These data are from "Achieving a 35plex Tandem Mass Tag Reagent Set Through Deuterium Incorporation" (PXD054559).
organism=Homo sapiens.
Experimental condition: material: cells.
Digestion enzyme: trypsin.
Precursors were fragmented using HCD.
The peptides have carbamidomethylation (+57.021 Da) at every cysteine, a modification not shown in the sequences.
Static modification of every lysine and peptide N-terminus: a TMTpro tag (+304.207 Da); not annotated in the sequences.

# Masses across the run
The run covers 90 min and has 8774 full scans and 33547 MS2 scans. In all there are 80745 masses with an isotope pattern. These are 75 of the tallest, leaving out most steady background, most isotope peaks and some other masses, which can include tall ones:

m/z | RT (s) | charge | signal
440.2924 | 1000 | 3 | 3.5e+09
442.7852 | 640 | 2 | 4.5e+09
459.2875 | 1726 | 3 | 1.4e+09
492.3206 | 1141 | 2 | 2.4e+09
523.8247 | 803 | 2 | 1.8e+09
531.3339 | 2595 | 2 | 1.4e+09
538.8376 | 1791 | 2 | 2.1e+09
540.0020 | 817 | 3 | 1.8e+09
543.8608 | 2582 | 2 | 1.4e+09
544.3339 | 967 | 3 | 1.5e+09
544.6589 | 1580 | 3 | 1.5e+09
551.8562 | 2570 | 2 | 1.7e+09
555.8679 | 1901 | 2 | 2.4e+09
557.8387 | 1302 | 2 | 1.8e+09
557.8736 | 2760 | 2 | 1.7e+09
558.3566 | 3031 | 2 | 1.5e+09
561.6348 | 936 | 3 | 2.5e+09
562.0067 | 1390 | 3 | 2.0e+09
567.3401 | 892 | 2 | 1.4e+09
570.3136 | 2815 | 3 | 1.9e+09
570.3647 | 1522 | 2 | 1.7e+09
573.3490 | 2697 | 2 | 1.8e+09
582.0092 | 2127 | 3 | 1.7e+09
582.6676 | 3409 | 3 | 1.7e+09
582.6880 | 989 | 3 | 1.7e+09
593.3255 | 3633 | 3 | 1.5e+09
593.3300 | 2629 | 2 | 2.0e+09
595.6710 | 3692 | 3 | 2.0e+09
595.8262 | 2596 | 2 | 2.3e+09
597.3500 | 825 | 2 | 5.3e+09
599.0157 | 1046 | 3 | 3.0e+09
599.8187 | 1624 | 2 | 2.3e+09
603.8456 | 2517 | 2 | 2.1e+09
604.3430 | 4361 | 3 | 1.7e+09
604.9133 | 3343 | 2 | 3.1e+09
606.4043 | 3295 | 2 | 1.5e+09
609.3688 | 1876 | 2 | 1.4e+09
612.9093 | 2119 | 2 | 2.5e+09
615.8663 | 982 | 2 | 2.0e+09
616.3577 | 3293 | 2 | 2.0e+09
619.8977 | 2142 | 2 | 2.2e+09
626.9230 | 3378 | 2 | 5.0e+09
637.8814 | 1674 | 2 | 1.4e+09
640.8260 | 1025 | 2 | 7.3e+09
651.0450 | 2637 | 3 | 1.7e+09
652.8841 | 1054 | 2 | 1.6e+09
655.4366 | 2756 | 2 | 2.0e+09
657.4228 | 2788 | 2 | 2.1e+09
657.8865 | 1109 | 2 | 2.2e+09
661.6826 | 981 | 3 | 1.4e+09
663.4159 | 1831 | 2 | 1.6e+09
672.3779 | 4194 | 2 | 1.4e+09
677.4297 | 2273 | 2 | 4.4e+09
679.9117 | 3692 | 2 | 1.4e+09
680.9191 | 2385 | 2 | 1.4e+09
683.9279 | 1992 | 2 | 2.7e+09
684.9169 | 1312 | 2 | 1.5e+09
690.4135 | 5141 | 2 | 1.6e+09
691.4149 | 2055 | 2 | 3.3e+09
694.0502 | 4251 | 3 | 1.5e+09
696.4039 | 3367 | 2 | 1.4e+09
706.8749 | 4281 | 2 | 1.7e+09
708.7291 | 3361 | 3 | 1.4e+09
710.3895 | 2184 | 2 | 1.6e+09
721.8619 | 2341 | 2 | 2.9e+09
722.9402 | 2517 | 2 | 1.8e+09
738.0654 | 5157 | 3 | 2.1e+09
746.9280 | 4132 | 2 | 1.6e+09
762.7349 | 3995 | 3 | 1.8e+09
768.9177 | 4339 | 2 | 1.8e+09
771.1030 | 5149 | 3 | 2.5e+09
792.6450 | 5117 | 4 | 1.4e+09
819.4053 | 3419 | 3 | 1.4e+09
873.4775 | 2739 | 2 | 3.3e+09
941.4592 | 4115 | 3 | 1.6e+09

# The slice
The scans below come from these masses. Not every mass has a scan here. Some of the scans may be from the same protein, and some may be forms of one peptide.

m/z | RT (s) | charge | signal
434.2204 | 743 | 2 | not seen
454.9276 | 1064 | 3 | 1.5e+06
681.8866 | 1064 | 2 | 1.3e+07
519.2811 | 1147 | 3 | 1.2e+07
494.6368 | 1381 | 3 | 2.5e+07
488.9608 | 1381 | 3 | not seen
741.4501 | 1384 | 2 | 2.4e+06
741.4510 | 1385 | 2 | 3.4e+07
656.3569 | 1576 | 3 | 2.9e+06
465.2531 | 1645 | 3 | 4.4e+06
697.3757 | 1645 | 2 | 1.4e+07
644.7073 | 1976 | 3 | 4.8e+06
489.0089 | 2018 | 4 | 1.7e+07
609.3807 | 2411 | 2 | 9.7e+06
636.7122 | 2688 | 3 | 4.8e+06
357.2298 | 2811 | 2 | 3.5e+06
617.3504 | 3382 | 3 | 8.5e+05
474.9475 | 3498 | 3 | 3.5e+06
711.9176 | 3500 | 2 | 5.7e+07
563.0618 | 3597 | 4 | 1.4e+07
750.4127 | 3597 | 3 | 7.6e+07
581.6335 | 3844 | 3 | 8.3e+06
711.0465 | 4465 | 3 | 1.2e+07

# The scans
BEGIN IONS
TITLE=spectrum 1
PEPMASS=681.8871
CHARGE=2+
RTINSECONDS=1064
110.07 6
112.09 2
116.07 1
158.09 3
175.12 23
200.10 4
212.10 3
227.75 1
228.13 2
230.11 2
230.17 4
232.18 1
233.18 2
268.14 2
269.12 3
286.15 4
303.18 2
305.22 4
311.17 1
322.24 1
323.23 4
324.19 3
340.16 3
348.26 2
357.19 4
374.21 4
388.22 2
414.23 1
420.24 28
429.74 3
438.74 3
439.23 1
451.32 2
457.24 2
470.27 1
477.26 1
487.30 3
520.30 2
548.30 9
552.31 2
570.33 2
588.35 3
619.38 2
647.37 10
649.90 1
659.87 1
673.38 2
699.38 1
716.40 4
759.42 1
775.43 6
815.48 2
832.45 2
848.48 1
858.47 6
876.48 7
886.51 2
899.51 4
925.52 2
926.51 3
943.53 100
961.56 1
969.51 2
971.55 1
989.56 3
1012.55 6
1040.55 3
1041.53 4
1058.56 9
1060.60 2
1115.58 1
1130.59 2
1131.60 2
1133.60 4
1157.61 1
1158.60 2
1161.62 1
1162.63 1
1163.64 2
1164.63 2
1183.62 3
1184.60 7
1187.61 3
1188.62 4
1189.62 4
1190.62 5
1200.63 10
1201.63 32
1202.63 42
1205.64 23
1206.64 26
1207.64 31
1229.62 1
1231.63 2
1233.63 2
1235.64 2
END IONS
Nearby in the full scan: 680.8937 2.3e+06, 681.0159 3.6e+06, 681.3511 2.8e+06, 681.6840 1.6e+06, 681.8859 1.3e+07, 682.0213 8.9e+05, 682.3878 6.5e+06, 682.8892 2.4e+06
What it could be:
  N[Deamidated]GAVQTIAQR (prob. 99%)
Protein: Small ribosomal subunit protein uS5m (MRPS5, P82675)
Peak labels:
* 175.12 = y1
* 303.18 = y2
* 374.21 = y3
* 487.30 = y4
* 588.35 = y5
* 716.40 = y6
* 815.48 = y7
* 886.51 = y8
* 943.53 = y9
* 420.24 = b1
* 477.26 = b2
* 548.30 = b3
* 647.37 = b4
* 775.43 = b5
* 876.48 = b6
* 989.56 = b7
* 1060.60 = b8
* 158.09 = y1-NH3
* 286.15 = y2-NH3
* 357.19 = y3-NH3
* 470.27 = y4-NH3
* 570.33 = y5-H2O
* 699.38 = y6-NH3
* 925.52 = y9-H2O
* 926.51 = y9-NH3
* 858.47 = b6-H2O
* 971.55 = b7-H2O
* 520.30 = a3
* 619.38 = a4
* 848.48 = a6
* 961.56 = a7
* 200.10 = AQ internal
* 212.10 = QT-H2O internal
* 228.13 = VQ internal
* 230.11 = QT internal
* 414.23 = QTIA internal
* 112.09 = Imm-R-NH3
* 305.22 = cleaved tag

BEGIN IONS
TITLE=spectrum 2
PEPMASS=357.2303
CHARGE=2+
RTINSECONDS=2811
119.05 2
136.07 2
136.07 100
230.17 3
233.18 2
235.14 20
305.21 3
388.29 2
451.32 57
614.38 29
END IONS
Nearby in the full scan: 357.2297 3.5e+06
What it could be: unidentified

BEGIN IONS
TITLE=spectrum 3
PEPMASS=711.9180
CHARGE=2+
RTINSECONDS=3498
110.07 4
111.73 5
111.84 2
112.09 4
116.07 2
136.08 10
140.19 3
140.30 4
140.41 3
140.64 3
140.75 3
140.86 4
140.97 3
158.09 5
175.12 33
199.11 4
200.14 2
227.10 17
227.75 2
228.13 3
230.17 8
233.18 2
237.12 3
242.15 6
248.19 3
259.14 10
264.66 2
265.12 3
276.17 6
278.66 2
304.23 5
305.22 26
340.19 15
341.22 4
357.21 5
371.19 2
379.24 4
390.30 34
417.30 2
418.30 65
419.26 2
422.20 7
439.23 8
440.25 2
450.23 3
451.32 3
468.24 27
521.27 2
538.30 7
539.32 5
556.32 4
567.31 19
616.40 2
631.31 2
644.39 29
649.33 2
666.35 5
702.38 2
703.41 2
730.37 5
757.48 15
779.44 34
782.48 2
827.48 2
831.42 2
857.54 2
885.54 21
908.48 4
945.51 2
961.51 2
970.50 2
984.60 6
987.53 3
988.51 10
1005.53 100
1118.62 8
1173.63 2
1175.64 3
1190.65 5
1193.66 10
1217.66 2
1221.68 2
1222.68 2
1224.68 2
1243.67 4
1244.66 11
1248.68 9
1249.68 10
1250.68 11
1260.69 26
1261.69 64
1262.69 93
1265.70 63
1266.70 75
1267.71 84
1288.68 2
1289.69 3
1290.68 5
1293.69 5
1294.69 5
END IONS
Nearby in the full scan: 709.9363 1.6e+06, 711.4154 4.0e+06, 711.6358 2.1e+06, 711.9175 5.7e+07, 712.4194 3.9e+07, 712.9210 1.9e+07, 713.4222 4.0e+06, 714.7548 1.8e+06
What it could be:
  LPELQVYTR (prob. 99%)
Protein: Surfeit locus protein 2 (SURF2, Q15527)
Peak labels:
* 175.12 = y1
* 276.17 = y2
* 439.23 = y3
* 538.30 = y4
* 666.35 = y5
* 779.44 = y6
* 908.48 = y7
* 1005.53 = y8
* 418.30 = b1
* 644.39 = b3
* 757.48 = b4
* 885.54 = b5
* 984.60 = b6
* 158.09 = y1-NH3
* 259.14 = y2-NH3
* 422.20 = y3-NH3
* 521.27 = y4-NH3
* 649.33 = y5-NH3
* 987.53 = y8-H2O
* 988.51 = y8-NH3
* 390.30 = a1
* 616.40 = a3
* 857.54 = a5
* 703.41 = precursor-NH3++
* 340.19 = PEL internal
* 341.22 = LQV internal
* 371.19 = ELQ internal
* 468.24 = PELQ internal
* 567.31 = PELQV internal
* 112.09 = Imm-R-NH3
* 136.08 = Imm-Y
* 305.22 = cleaved tag

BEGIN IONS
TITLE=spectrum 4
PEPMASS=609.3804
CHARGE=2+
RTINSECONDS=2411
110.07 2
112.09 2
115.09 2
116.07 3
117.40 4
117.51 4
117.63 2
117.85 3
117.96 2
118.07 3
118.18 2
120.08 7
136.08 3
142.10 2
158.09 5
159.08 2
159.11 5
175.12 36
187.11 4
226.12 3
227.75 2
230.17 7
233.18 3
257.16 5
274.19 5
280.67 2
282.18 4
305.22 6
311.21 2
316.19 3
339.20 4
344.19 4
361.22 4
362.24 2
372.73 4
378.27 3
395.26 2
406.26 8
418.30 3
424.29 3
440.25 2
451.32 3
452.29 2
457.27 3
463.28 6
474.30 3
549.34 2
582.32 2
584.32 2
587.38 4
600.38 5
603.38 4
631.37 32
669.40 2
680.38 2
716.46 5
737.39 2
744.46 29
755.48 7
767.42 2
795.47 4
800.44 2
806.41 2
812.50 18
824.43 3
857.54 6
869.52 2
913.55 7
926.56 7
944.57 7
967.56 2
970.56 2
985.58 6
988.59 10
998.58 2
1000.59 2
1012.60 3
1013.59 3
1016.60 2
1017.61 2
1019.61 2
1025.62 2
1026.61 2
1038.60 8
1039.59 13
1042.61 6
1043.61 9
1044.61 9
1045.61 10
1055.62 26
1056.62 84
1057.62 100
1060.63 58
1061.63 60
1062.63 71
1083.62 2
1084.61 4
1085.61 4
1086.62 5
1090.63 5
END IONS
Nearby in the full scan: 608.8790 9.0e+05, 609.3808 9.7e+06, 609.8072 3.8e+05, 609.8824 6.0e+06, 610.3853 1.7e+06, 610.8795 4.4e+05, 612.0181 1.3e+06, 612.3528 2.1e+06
What it could be:
  TGPALLSVR (prob. 99%)
Protein: Glycine cleavage system H protein, mitochondrial (GCSH, P23434)
Peak labels:
* 175.12 = y1
* 274.19 = y2
* 361.22 = y3
* 474.30 = y4
* 587.38 = y5
* 755.48 = y7
* 812.50 = y8
* 406.26 = b1
* 463.28 = b2
* 631.37 = b4
* 744.46 = b5
* 857.54 = b6
* 944.57 = b7
* 158.09 = y1-NH3
* 257.16 = y2-NH3
* 344.19 = y3-NH3
* 457.27 = y4-NH3
* 795.47 = y8-NH3
* 926.56 = b7-H2O
* 378.27 = a1
* 603.38 = a4
* 716.46 = a5
* 600.38 = precursor-H2O++
* 226.12 = GPA internal
* 282.18 = PAL internal
* 339.20 = GPAL internal
* 395.26 = PALL internal
* 112.09 = Imm-R-NH3
* 305.22 = cleaved tag

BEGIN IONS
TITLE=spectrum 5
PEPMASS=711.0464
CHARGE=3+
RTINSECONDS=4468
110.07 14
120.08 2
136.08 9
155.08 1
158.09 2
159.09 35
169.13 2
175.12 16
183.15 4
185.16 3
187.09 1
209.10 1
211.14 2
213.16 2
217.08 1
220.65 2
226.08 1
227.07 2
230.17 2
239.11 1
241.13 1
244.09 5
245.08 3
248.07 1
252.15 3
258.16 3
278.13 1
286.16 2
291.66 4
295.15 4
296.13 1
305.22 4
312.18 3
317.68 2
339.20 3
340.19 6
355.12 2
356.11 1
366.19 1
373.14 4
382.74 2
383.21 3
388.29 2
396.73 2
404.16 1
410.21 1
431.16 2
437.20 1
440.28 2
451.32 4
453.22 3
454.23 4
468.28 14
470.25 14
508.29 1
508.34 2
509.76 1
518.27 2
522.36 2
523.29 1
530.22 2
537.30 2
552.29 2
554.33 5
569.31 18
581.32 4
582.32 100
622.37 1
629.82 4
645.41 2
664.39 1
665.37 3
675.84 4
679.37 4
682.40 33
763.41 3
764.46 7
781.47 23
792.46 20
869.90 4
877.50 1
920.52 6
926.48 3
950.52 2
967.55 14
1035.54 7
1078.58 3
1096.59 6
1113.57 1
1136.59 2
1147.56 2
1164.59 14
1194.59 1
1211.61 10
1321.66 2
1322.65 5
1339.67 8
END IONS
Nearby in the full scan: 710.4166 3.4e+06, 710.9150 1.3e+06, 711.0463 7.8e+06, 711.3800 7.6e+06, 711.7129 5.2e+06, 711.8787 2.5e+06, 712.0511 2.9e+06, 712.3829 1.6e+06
What it could be:
  YNPLQDEWVLVSAHR (prob. 99%)
Protein: Galactose-1-phosphate uridylyltransferase (GALT, P07902)
Peak labels:
* 175.12 = y1
* 312.18 = y2
* 383.21 = y3
* 470.25 = y4
* 569.31 = y5
* 682.40 = y6
* 781.47 = y7
* 967.55 = y8
* 1096.59 = y9
* 1211.61 = y10
* 1339.67 = y11
* 468.28 = b1
* 582.32 = b2
* 679.37 = b3
* 792.46 = b4
* 920.52 = b5
* 1035.54 = b6
* 1164.59 = b7
* 158.09 = y1-NH3
* 295.15 = y2-NH3
* 366.19 = y3-NH3
* 453.22 = y4-NH3
* 552.29 = y5-NH3
* 664.39 = y6-H2O
* 665.37 = y6-NH3
* 950.52 = y8-NH3
* 1078.58 = y9-H2O
* 1194.59 = y10-NH3
* 1321.66 = y11-H2O
* 1322.65 = y11-NH3
* 1147.56 = b7-NH3
* 440.28 = a1
* 554.33 = a2
* 764.46 = a4
* 1136.59 = a7
* 183.15 = PL-CO internal
* 185.16 = VL-CO internal
* 209.10 = AH internal
* 211.14 = PL internal
* 213.16 = VL internal
* 217.08 = DE-CO internal
* 227.07 = DE-H2O internal
* 244.09 = QD internal
* 245.08 = DE internal
* 258.16 = WV-CO internal
* 278.13 = SAH-H2O internal
* 286.16 = WV internal
* 296.13 = SAH internal
* 339.20 = PLQ internal
* 355.12 = QDE-H2O internal
* 373.14 = QDE internal
* 431.16 = DEW internal
* 454.23 = PLQD internal
* 530.22 = DEWV internal
* 110.07 = Imm-H
* 136.08 = Imm-Y
* 159.09 = Imm-W
* 305.22 = cleaved tag

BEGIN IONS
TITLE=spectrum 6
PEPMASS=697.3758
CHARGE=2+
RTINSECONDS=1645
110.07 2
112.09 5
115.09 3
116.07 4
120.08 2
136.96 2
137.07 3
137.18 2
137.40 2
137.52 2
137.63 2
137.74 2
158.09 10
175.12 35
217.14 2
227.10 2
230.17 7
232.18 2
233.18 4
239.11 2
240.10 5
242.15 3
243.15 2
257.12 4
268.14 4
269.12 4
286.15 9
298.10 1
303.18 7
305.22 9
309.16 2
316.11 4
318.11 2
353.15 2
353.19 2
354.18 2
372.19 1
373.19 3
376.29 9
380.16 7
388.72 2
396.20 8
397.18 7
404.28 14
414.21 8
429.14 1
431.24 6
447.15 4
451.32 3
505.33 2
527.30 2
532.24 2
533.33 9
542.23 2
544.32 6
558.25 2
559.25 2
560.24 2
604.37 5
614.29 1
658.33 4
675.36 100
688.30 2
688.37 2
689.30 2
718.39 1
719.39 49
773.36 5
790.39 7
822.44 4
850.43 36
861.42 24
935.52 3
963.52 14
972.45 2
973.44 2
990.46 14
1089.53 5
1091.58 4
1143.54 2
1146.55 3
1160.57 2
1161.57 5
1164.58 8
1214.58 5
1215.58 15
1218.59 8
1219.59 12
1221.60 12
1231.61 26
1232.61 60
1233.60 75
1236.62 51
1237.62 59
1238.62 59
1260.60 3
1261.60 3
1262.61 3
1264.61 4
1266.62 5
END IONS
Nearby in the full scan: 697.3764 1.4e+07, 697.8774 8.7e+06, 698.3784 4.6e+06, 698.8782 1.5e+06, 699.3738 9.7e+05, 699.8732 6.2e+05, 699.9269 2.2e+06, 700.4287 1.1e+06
What it could be:
  VEADMIQQR (prob. 99%)
Protein: Small ribosomal subunit protein uS5m (MRPS5, P82675)
Peak labels:
* 175.12 = y1
* 303.18 = y2
* 431.24 = y3
* 544.32 = y4
* 675.36 = y5
* 790.39 = y6
* 861.42 = y7
* 990.46 = y8
* 404.28 = b1
* 533.33 = b2
* 604.37 = b3
* 719.39 = b4
* 850.43 = b5
* 963.52 = b6
* 1091.58 = b7
* 158.09 = y1-NH3
* 286.15 = y2-NH3
* 414.21 = y3-NH3
* 527.30 = y4-NH3
* 658.33 = y5-NH3
* 773.36 = y6-NH3
* 972.45 = y8-H2O
* 973.44 = y8-NH3
* 376.29 = a1
* 505.33 = a2
* 822.44 = a5
* 935.52 = a6
* 688.37 = precursor-H2O++
* 298.10 = EAD-H2O internal
* 316.11 = EAD internal
* 318.11 = ADM internal
* 373.19 = MIQ internal
* 447.15 = EADM internal
* 112.09 = Imm-R-NH3
* 305.22 = cleaved tag

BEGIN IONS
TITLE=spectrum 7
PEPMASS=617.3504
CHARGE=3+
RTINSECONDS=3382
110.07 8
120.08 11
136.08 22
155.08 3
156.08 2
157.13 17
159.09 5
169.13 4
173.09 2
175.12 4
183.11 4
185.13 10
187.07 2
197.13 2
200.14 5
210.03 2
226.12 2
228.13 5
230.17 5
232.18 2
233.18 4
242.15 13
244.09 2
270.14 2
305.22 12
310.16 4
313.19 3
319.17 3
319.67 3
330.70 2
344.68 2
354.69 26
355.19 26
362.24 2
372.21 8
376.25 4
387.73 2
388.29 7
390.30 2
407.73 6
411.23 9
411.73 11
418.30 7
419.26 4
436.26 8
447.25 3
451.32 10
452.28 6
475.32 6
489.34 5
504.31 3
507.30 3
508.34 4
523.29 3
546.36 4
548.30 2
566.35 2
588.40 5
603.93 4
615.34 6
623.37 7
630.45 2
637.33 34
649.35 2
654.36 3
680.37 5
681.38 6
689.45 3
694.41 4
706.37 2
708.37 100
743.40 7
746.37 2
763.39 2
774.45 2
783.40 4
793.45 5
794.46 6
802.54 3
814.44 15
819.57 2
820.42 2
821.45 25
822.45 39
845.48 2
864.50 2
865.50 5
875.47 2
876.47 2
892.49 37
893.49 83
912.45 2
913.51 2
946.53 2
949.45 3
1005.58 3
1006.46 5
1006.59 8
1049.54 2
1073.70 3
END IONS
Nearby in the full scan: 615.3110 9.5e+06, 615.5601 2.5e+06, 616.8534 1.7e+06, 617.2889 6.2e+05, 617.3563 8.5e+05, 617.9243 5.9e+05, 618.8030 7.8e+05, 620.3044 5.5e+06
What it could be:
  FYQAVAATAGKD (prob. 90%)
Protein: Uncharacterized protein C14orf119 (C14orf119, Q9NWQ9)
Peak labels:
* 566.35 = y2
* 623.37 = y3
* 694.41 = y4
* 452.28 = b1
* 615.34 = b2
* 743.40 = b3
* 814.44 = b4
* 913.51 = b5
* 120.08 = Imm-F
* 136.08 = Imm-Y
* 305.22 = cleaved tag

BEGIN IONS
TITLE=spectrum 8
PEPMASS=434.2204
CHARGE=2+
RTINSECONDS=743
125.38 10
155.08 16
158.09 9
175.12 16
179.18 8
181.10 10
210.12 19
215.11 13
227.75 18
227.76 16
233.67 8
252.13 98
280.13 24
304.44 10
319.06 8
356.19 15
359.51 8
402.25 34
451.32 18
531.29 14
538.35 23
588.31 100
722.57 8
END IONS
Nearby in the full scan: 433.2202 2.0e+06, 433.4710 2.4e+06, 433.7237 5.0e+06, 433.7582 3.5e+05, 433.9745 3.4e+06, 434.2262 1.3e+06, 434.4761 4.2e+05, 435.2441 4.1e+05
What it could be: unidentified

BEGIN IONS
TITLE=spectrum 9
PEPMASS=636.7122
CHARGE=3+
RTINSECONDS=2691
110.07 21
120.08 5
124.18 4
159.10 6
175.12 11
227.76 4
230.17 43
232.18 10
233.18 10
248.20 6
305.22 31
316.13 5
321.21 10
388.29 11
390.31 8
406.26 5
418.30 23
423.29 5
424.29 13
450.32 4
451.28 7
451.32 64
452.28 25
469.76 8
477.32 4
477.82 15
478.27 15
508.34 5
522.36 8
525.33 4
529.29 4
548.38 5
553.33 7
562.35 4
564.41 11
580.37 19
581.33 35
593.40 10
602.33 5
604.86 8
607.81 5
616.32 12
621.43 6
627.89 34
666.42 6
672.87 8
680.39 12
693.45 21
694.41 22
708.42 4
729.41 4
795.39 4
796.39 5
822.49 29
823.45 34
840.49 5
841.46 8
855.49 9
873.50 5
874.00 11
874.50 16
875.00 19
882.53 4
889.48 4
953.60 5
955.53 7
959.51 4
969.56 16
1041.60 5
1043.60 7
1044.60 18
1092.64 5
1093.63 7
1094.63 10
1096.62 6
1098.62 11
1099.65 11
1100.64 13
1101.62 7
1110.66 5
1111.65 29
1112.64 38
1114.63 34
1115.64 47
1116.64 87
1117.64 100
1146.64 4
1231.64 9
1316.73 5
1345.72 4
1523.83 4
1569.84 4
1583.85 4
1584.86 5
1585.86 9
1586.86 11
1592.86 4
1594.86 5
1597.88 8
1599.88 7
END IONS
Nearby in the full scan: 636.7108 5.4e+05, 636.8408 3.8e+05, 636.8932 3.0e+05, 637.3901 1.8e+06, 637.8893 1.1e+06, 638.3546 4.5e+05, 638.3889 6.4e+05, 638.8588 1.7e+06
What it could be:
  LHREDFEILK (prob. 50%)
  LHREDFEIIK (prob. 50%)
Leucine and isoleucine cannot be told apart here.
Protein: Serine/threonine-protein kinase MRCK alpha (CDC42BPA, Q5VT25) (or a close relative)
Peak labels (top candidate):
* 451.32 = y1
* 564.41 = y2
* 953.60 = y5
* 418.30 = b1
* 955.53 = b5
* 478.27 = b5++
* 1231.64 = b7
* 616.32 = b7++
* 672.87 = b8++
* 729.41 = b9++
* 693.45 = b3-H2O
* 822.49 = b4-H2O
* 469.76 = b5-NH3++
* 607.81 = b7-NH3++
* 390.31 = a1
* 110.07 = Imm-H
* 120.08 = Imm-F
* 305.22 = cleaved tag

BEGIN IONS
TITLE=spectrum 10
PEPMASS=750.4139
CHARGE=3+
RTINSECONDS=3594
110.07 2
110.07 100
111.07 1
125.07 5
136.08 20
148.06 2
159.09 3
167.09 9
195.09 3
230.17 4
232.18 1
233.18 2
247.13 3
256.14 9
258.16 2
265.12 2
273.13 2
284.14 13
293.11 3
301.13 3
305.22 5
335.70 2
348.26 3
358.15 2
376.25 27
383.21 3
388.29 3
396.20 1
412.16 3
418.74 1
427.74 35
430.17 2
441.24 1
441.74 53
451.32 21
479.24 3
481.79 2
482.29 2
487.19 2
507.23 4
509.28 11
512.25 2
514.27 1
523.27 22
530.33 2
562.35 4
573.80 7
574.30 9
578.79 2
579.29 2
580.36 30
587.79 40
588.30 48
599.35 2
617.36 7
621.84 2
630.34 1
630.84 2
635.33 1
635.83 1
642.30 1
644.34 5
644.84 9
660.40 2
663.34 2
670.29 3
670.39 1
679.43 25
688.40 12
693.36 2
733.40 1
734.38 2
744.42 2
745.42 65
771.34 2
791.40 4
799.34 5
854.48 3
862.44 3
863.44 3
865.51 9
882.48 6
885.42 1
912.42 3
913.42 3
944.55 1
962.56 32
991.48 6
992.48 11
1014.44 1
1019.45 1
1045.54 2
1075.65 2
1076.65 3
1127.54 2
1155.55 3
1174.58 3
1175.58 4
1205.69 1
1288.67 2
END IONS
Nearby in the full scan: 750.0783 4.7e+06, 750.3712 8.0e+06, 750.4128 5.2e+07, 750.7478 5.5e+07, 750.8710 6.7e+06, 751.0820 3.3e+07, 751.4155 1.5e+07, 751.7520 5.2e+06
What it could be:
  APGSAGHYELPWVEK (prob. 99%)
Protein: Replication factor C subunit 2 (RFC2, P35250)
Peak labels:
* 451.32 = y1
* 580.36 = y2
* 679.43 = y3
* 865.51 = y4
* 962.56 = y5
* 481.79 = y5++
* 1075.65 = y6
* 376.25 = b1
* 530.33 = b3
* 617.36 = b4
* 688.40 = b5
* 745.42 = b6
* 882.48 = b7
* 441.74 = b7++
* 1045.54 = b8
* 523.27 = b8++
* 1174.58 = b9
* 587.79 = b9++
* 644.34 = b10++
* 562.35 = y2-H2O
* 944.55 = y5-H2O
* 599.35 = b4-H2O
* 670.39 = b5-H2O
* 514.27 = b8-H2O++
* 578.79 = b9-H2O++
* 635.33 = b10-H2O++
* 348.26 = a1
* 660.40 = a5
* 854.48 = a7
* 744.42 = precursor-H2O+++
* 167.09 = GH-CO internal
* 195.09 = GH internal
* 256.14 = PW-CO internal
* 265.12 = YE-CO internal
* 273.13 = HY-CO internal
* 284.14 = PW internal
* 293.11 = YE internal
* 301.13 = HY internal
* 358.15 = GHY internal
* 383.21 = PWV internal
* 412.16 = HYE-H2O internal
* 430.17 = HYE internal
* 487.19 = GHYE internal
* 507.23 = PGSAGH internal
* 512.25 = PWVE internal
* 110.07 = Imm-H
* 136.08 = Imm-Y
* 159.09 = Imm-W
* 305.22 = cleaved tag
* 482.29 = y5++ iso1
* 579.29 = b9-H2O++ iso1
* 588.30 = b9++ iso1
* 635.83 = b10-H2O++ iso1
* 1076.65 = y6 iso1
* 1175.58 = b9 iso1

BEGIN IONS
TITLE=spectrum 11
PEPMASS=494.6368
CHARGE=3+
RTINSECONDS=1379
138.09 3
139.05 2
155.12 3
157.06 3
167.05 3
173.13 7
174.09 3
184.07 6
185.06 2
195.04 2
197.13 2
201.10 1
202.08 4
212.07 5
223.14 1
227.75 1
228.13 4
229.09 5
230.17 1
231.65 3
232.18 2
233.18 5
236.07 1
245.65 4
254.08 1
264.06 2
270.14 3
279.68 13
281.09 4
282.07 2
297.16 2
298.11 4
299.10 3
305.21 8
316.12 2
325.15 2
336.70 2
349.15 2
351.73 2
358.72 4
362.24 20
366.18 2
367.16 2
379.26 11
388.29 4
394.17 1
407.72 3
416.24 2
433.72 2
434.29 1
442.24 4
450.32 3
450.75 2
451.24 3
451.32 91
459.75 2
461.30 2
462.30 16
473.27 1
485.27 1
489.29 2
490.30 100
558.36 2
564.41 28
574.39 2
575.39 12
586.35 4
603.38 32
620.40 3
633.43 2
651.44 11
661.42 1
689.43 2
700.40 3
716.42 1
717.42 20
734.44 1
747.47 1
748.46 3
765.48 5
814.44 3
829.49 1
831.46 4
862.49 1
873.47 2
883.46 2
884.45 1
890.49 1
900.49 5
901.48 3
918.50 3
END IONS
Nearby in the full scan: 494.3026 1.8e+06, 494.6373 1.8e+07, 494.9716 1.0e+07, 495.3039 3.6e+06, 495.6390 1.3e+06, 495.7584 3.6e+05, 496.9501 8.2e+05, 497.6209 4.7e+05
What it could be:
  GQINNSIK (prob. 99%)
Protein: Serpin B5 (SERPINB5, P36952)
Peak labels:
* 451.32 = y1
* 564.41 = y2
* 651.44 = y3
* 765.48 = y4
* 362.24 = b1
* 490.30 = b2
* 603.38 = b3
* 717.42 = b4
* 831.46 = b5
* 918.50 = b6
* 434.29 = y1-NH3
* 633.43 = y3-H2O
* 747.47 = y4-H2O
* 748.46 = y4-NH3
* 862.49 = y5-NH3
* 473.27 = b2-NH3
* 586.35 = b3-NH3
* 700.40 = b4-NH3
* 814.44 = b5-NH3
* 900.49 = b6-H2O
* 901.48 = b6-NH3
* 462.30 = a2
* 575.39 = a3
* 689.43 = a4
* 174.09 = NS-CO internal
* 184.07 = NS-H2O internal
* 201.10 = NN-CO internal
* 202.08 = NS internal
* 228.13 = IN internal
* 229.09 = NN internal
* 298.11 = NNS-H2O internal
* 316.12 = NNS internal
* 305.21 = cleaved tag

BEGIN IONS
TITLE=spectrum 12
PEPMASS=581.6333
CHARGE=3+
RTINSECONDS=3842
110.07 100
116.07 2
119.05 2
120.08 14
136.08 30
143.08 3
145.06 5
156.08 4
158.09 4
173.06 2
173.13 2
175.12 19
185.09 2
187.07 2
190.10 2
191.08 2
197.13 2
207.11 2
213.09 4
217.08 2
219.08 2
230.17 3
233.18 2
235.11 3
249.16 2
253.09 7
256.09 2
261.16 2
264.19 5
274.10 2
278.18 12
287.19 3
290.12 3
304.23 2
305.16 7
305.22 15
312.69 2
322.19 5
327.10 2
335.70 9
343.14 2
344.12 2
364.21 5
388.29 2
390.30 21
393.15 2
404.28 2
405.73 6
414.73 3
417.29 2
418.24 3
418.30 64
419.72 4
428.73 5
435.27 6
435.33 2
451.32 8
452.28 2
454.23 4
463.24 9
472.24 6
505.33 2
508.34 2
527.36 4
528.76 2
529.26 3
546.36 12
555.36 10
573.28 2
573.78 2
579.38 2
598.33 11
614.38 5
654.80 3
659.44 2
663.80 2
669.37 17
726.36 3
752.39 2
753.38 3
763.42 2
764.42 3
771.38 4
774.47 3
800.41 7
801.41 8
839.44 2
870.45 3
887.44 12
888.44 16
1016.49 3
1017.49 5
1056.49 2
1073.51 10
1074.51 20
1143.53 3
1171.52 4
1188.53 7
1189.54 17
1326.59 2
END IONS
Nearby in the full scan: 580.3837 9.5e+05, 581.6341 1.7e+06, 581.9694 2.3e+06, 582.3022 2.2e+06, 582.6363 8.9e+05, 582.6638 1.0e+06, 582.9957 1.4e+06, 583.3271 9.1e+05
What it could be:
  IHN[Deamidated]GESMAYLFR (prob. 99%)
Protein: Phosphoribosyl pyrophosphate synthase-associated protein 1 (PRPSAP1, Q14558)
Peak labels:
* 175.12 = y1
* 322.19 = y2
* 435.27 = y3
* 598.33 = y4
* 669.37 = y5
* 800.41 = y6
* 887.44 = y7
* 1016.49 = y8
* 1073.51 = y9
* 1188.53 = y10
* 418.30 = b1
* 555.36 = b2
* 278.18 = b2++
* 335.70 = b3++
* 364.21 = b4++
* 428.73 = b5++
* 472.24 = b6++
* 1074.51 = b7
* 573.28 = b8++
* 158.09 = y1-NH3
* 305.16 = y2-NH3
* 418.24 = y3-NH3
* 1171.52 = y10-NH3
* 419.72 = b5-H2O++
* 463.24 = b6-H2O++
* 528.76 = b7-H2O++
* 390.30 = a1
* 527.36 = a2
* 145.06 = N[Deamidated]G-CO internal
* 173.06 = N[Deamidated]G internal
* 187.07 = GE internal
* 191.08 = SM-CO internal
* 207.11 = AY-CO internal
* 217.08 = ES internal
* 219.08 = SM internal
* 235.11 = AY internal
* 253.09 = HN[Deamidated] internal
* 256.09 = GES-H2O internal
* 261.16 = LF internal
* 274.10 = GES internal
* 290.12 = SMA internal
* 110.07 = Imm-H
* 120.08 = Imm-F
* 136.08 = Imm-Y
* 305.22 = cleaved tag
* 573.78 = b8++ iso1

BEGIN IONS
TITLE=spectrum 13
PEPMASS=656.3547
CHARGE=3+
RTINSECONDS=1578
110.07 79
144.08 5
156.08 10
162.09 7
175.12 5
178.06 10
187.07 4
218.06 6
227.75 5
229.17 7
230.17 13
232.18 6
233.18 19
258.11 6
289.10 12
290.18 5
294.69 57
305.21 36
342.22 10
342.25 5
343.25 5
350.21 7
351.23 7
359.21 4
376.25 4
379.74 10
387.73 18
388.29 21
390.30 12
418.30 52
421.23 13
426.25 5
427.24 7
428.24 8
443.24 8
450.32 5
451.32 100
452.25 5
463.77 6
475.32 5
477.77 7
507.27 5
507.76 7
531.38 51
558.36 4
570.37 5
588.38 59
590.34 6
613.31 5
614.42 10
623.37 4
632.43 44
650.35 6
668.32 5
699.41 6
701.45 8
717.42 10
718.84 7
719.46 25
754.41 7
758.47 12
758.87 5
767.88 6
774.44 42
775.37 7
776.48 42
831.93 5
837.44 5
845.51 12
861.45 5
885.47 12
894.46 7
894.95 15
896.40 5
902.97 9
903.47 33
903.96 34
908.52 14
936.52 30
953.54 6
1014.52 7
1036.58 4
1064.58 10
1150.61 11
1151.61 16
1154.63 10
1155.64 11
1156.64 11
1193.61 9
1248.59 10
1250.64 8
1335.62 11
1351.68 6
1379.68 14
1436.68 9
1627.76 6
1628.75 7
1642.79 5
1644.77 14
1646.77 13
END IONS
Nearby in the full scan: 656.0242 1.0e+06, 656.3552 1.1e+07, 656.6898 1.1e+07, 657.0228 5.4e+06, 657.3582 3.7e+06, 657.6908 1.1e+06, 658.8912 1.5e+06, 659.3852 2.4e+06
What it could be:
  LLTSGCQEGEHK (prob. 99%)
Protein: 2'-5'-oligoadenylate synthase 3 (OAS3, Q9Y6K5)
Peak labels:
* 451.32 = y1
* 588.38 = y2
* 294.69 = y2++
* 717.42 = y3
* 359.21 = y3++
* 774.44 = y4
* 387.73 = y4++
* 452.25 = y5++
* 1248.59 = y8
* 1335.62 = y9
* 668.32 = y9++
* 1436.68 = y10
* 718.84 = y10++
* 418.30 = b1
* 531.38 = b2
* 632.43 = b3
* 719.46 = b4
* 776.48 = b5
* 936.52 = b6
* 1064.58 = b7
* 1193.61 = b8
* 1250.64 = b9
* 1379.68 = b10
* 758.87 = b11++
* 570.37 = y2-H2O
* 699.41 = y3-H2O
* 350.21 = y3-H2O++
* 885.47 = y5-H2O
* 443.24 = y5-H2O++
* 1014.52 = y6-NH3
* 507.27 = y6-H2O++
* 507.76 = y6-NH3++
* 614.42 = b3-H2O
* 701.45 = b4-H2O
* 758.47 = b5-H2O
* 390.30 = a1
* 908.52 = a6
* 1036.58 = a7
* 1351.68 = a10
* 650.35 = precursor-H2O+++
* 187.07 = EG internal
* 218.06 = GC internal
* 258.11 = QE internal
* 289.10 = CQ internal
* 110.07 = Imm-H
* 305.21 = cleaved tag

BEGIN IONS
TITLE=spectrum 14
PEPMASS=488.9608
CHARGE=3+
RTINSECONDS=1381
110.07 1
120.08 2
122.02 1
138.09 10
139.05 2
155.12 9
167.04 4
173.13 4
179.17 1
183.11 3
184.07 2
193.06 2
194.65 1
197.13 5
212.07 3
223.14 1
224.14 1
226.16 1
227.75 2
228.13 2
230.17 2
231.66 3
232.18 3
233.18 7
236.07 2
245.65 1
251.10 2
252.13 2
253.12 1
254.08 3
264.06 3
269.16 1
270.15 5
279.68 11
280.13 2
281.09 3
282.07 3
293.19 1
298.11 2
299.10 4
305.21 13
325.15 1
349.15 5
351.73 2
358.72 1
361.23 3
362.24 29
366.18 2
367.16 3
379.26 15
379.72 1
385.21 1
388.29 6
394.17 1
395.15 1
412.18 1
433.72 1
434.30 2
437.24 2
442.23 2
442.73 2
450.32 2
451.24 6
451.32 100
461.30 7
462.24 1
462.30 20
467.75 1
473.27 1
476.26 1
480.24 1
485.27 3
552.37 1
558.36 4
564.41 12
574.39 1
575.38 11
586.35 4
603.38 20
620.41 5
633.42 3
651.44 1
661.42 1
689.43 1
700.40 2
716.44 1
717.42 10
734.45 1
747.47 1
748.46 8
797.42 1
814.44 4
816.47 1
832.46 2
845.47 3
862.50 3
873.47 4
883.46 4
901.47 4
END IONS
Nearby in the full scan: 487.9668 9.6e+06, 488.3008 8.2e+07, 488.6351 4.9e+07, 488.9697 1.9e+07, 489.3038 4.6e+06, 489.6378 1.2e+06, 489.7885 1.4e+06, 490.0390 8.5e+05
Compared with scan 11, the neutral mass is about 17.03 Da lighter. Shared peaks include scan 11's b1, b3, b4, y1, y2 and y3. Moved by the same mass: scan 11's b5 to 814.44, b6 to 901.47, y4 to 748.46.
What it could be:
  GQINN[Ammonia-loss]SIK (prob. 65%)
  GQIN[Ammonia-loss]NSIK (prob. 10%)
These differ only in where the modification sits.
Protein: Serpin B5 (SERPINB5, P36952), if the peptide is right
Peak labels (top candidate):
* 451.32 = y1
* 226.16 = y1++
* 564.41 = y2
* 651.44 = y3
* 748.46 = y4
* 862.50 = y5
* 362.24 = b1
* 603.38 = b3
* 717.42 = b4
* 814.44 = b5
* 901.47 = b6
* 434.30 = y1-NH3
* 633.42 = y3-H2O
* 845.47 = y5-NH3
* 473.27 = b2-NH3
* 586.35 = b3-NH3
* 700.40 = b4-NH3
* 797.42 = b5-NH3
* 883.46 = b6-H2O
* 462.30 = a2
* 575.38 = a3
* 689.43 = a4
* 873.47 = a6
* 184.07 = NN[Ammonia-loss]-CO internal
* 212.07 = NN[Ammonia-loss] internal
* 228.13 = IN internal
* 281.09 = NN[Ammonia-loss]S-H2O internal
* 299.10 = NN[Ammonia-loss]S internal
* 325.15 = INN[Ammonia-loss] internal
* 412.18 = INN[Ammonia-loss]S internal
* 305.21 = cleaved tag

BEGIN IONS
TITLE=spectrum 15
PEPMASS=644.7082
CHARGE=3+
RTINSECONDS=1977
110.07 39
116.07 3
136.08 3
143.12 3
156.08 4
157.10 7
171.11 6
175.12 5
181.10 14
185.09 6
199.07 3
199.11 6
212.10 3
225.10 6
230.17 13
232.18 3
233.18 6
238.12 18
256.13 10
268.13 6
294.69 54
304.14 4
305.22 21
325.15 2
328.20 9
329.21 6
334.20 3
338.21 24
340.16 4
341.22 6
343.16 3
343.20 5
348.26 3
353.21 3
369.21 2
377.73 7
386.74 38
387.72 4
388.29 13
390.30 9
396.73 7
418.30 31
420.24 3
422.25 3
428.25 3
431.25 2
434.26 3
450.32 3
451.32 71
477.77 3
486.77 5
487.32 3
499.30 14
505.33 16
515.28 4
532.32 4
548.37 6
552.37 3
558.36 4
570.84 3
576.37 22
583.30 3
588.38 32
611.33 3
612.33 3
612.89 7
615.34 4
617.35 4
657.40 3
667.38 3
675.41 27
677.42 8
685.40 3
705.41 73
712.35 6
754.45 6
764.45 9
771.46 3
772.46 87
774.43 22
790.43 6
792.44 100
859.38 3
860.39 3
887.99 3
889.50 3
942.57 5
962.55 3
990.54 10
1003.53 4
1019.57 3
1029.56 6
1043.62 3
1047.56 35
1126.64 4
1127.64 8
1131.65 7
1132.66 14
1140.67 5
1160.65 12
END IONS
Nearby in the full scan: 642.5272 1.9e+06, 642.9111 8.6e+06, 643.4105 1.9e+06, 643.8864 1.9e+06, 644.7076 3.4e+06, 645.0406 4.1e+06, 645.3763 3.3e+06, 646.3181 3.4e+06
What it could be:
  ISAESPTGLPSHK (prob. 99%)
Protein: Synaptotagmin-like protein 4 (SYTL4, Q96C24)
Peak labels:
* 451.32 = y1
* 588.38 = y2
* 294.69 = y2++
* 675.41 = y3
* 338.21 = y3++
* 772.46 = y4
* 386.74 = y4++
* 942.57 = y6
* 1043.62 = y7
* 1140.67 = y8
* 570.84 = y8++
* 418.30 = b1
* 505.33 = b2
* 576.37 = b3
* 705.41 = b4
* 792.44 = b5
* 889.50 = b6
* 990.54 = b7
* 1047.56 = b8
* 1160.65 = b9
* 657.40 = y3-H2O
* 329.21 = y3-H2O++
* 754.45 = y4-H2O
* 377.73 = y4-H2O++
* 487.32 = b2-H2O
* 558.36 = b3-H2O
* 774.43 = b5-H2O
* 1029.56 = b8-H2O
* 390.30 = a1
* 548.37 = a3
* 677.42 = a4
* 764.45 = a5
* 962.55 = a7
* 1019.57 = a8
* 1132.66 = a9
* 143.12 = GL-CO internal
* 157.10 = SP-CO internal
* 171.11 = GL internal
* 181.10 = PT-H2O internal
* 185.09 = SP internal
* 199.11 = PT internal
* 225.10 = SH internal
* 238.12 = PTG-H2O internal
* 256.13 = PTG internal
* 343.16 = SPTG internal
* 369.21 = PTGL internal
* 110.07 = Imm-H
* 305.22 = cleaved tag

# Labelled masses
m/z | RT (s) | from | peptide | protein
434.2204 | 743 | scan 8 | unknown | -
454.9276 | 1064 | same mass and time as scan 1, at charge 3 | N[Deamidated]GAVQTIAQR | MRPS5
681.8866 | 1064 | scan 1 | N[Deamidated]GAVQTIAQR | MRPS5
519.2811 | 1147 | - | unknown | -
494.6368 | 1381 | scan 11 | GQINNSIK | SERPINB5
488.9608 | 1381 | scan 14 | GQINN[Ammonia-loss]SIK (uncertain) | SERPINB5, if the peptide is right
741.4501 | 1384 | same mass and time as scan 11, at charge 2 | GQINNSIK | SERPINB5
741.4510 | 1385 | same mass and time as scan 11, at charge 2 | GQINNSIK | SERPINB5
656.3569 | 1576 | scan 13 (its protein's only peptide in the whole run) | LLTSGCQEGEHK | OAS3 (rests on one peptide)
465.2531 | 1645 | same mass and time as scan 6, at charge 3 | VEADMIQQR | MRPS5
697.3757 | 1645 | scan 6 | VEADMIQQR | MRPS5
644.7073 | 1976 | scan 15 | ISAESPTGLPSHK | SYTL4
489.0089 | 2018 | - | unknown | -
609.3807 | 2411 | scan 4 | TGPALLSVR | GCSH
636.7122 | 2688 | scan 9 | LHREDFEILK (I or L uncertain) | CDC42BPA (or a close relative)
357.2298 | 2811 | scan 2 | unknown | -
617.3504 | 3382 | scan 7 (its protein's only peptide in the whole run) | FYQAVAATAGKD | C14orf119 (rests on one peptide)
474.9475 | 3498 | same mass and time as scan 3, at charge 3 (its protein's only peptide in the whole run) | LPELQVYTR | SURF2 (rests on one peptide)
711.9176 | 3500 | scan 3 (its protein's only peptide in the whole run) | LPELQVYTR | SURF2 (rests on one peptide)
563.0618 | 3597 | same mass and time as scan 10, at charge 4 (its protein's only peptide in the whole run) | APGSAGHYELPWVEK | RFC2 (rests on one peptide)
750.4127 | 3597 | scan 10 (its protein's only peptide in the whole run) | APGSAGHYELPWVEK | RFC2 (rests on one peptide)
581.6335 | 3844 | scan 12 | IHN[Deamidated]GESMAYLFR | PRPSAP1
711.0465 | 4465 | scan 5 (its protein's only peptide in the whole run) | YNPLQDEWVLVSAHR | GALT (rests on one peptide)

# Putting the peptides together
- Scans 1 and 6: 2 peptides of Small ribosomal subunit protein uS5m (MRPS5, P82675). These scans cover residues 151-160 and 168-176 of its 430 residues.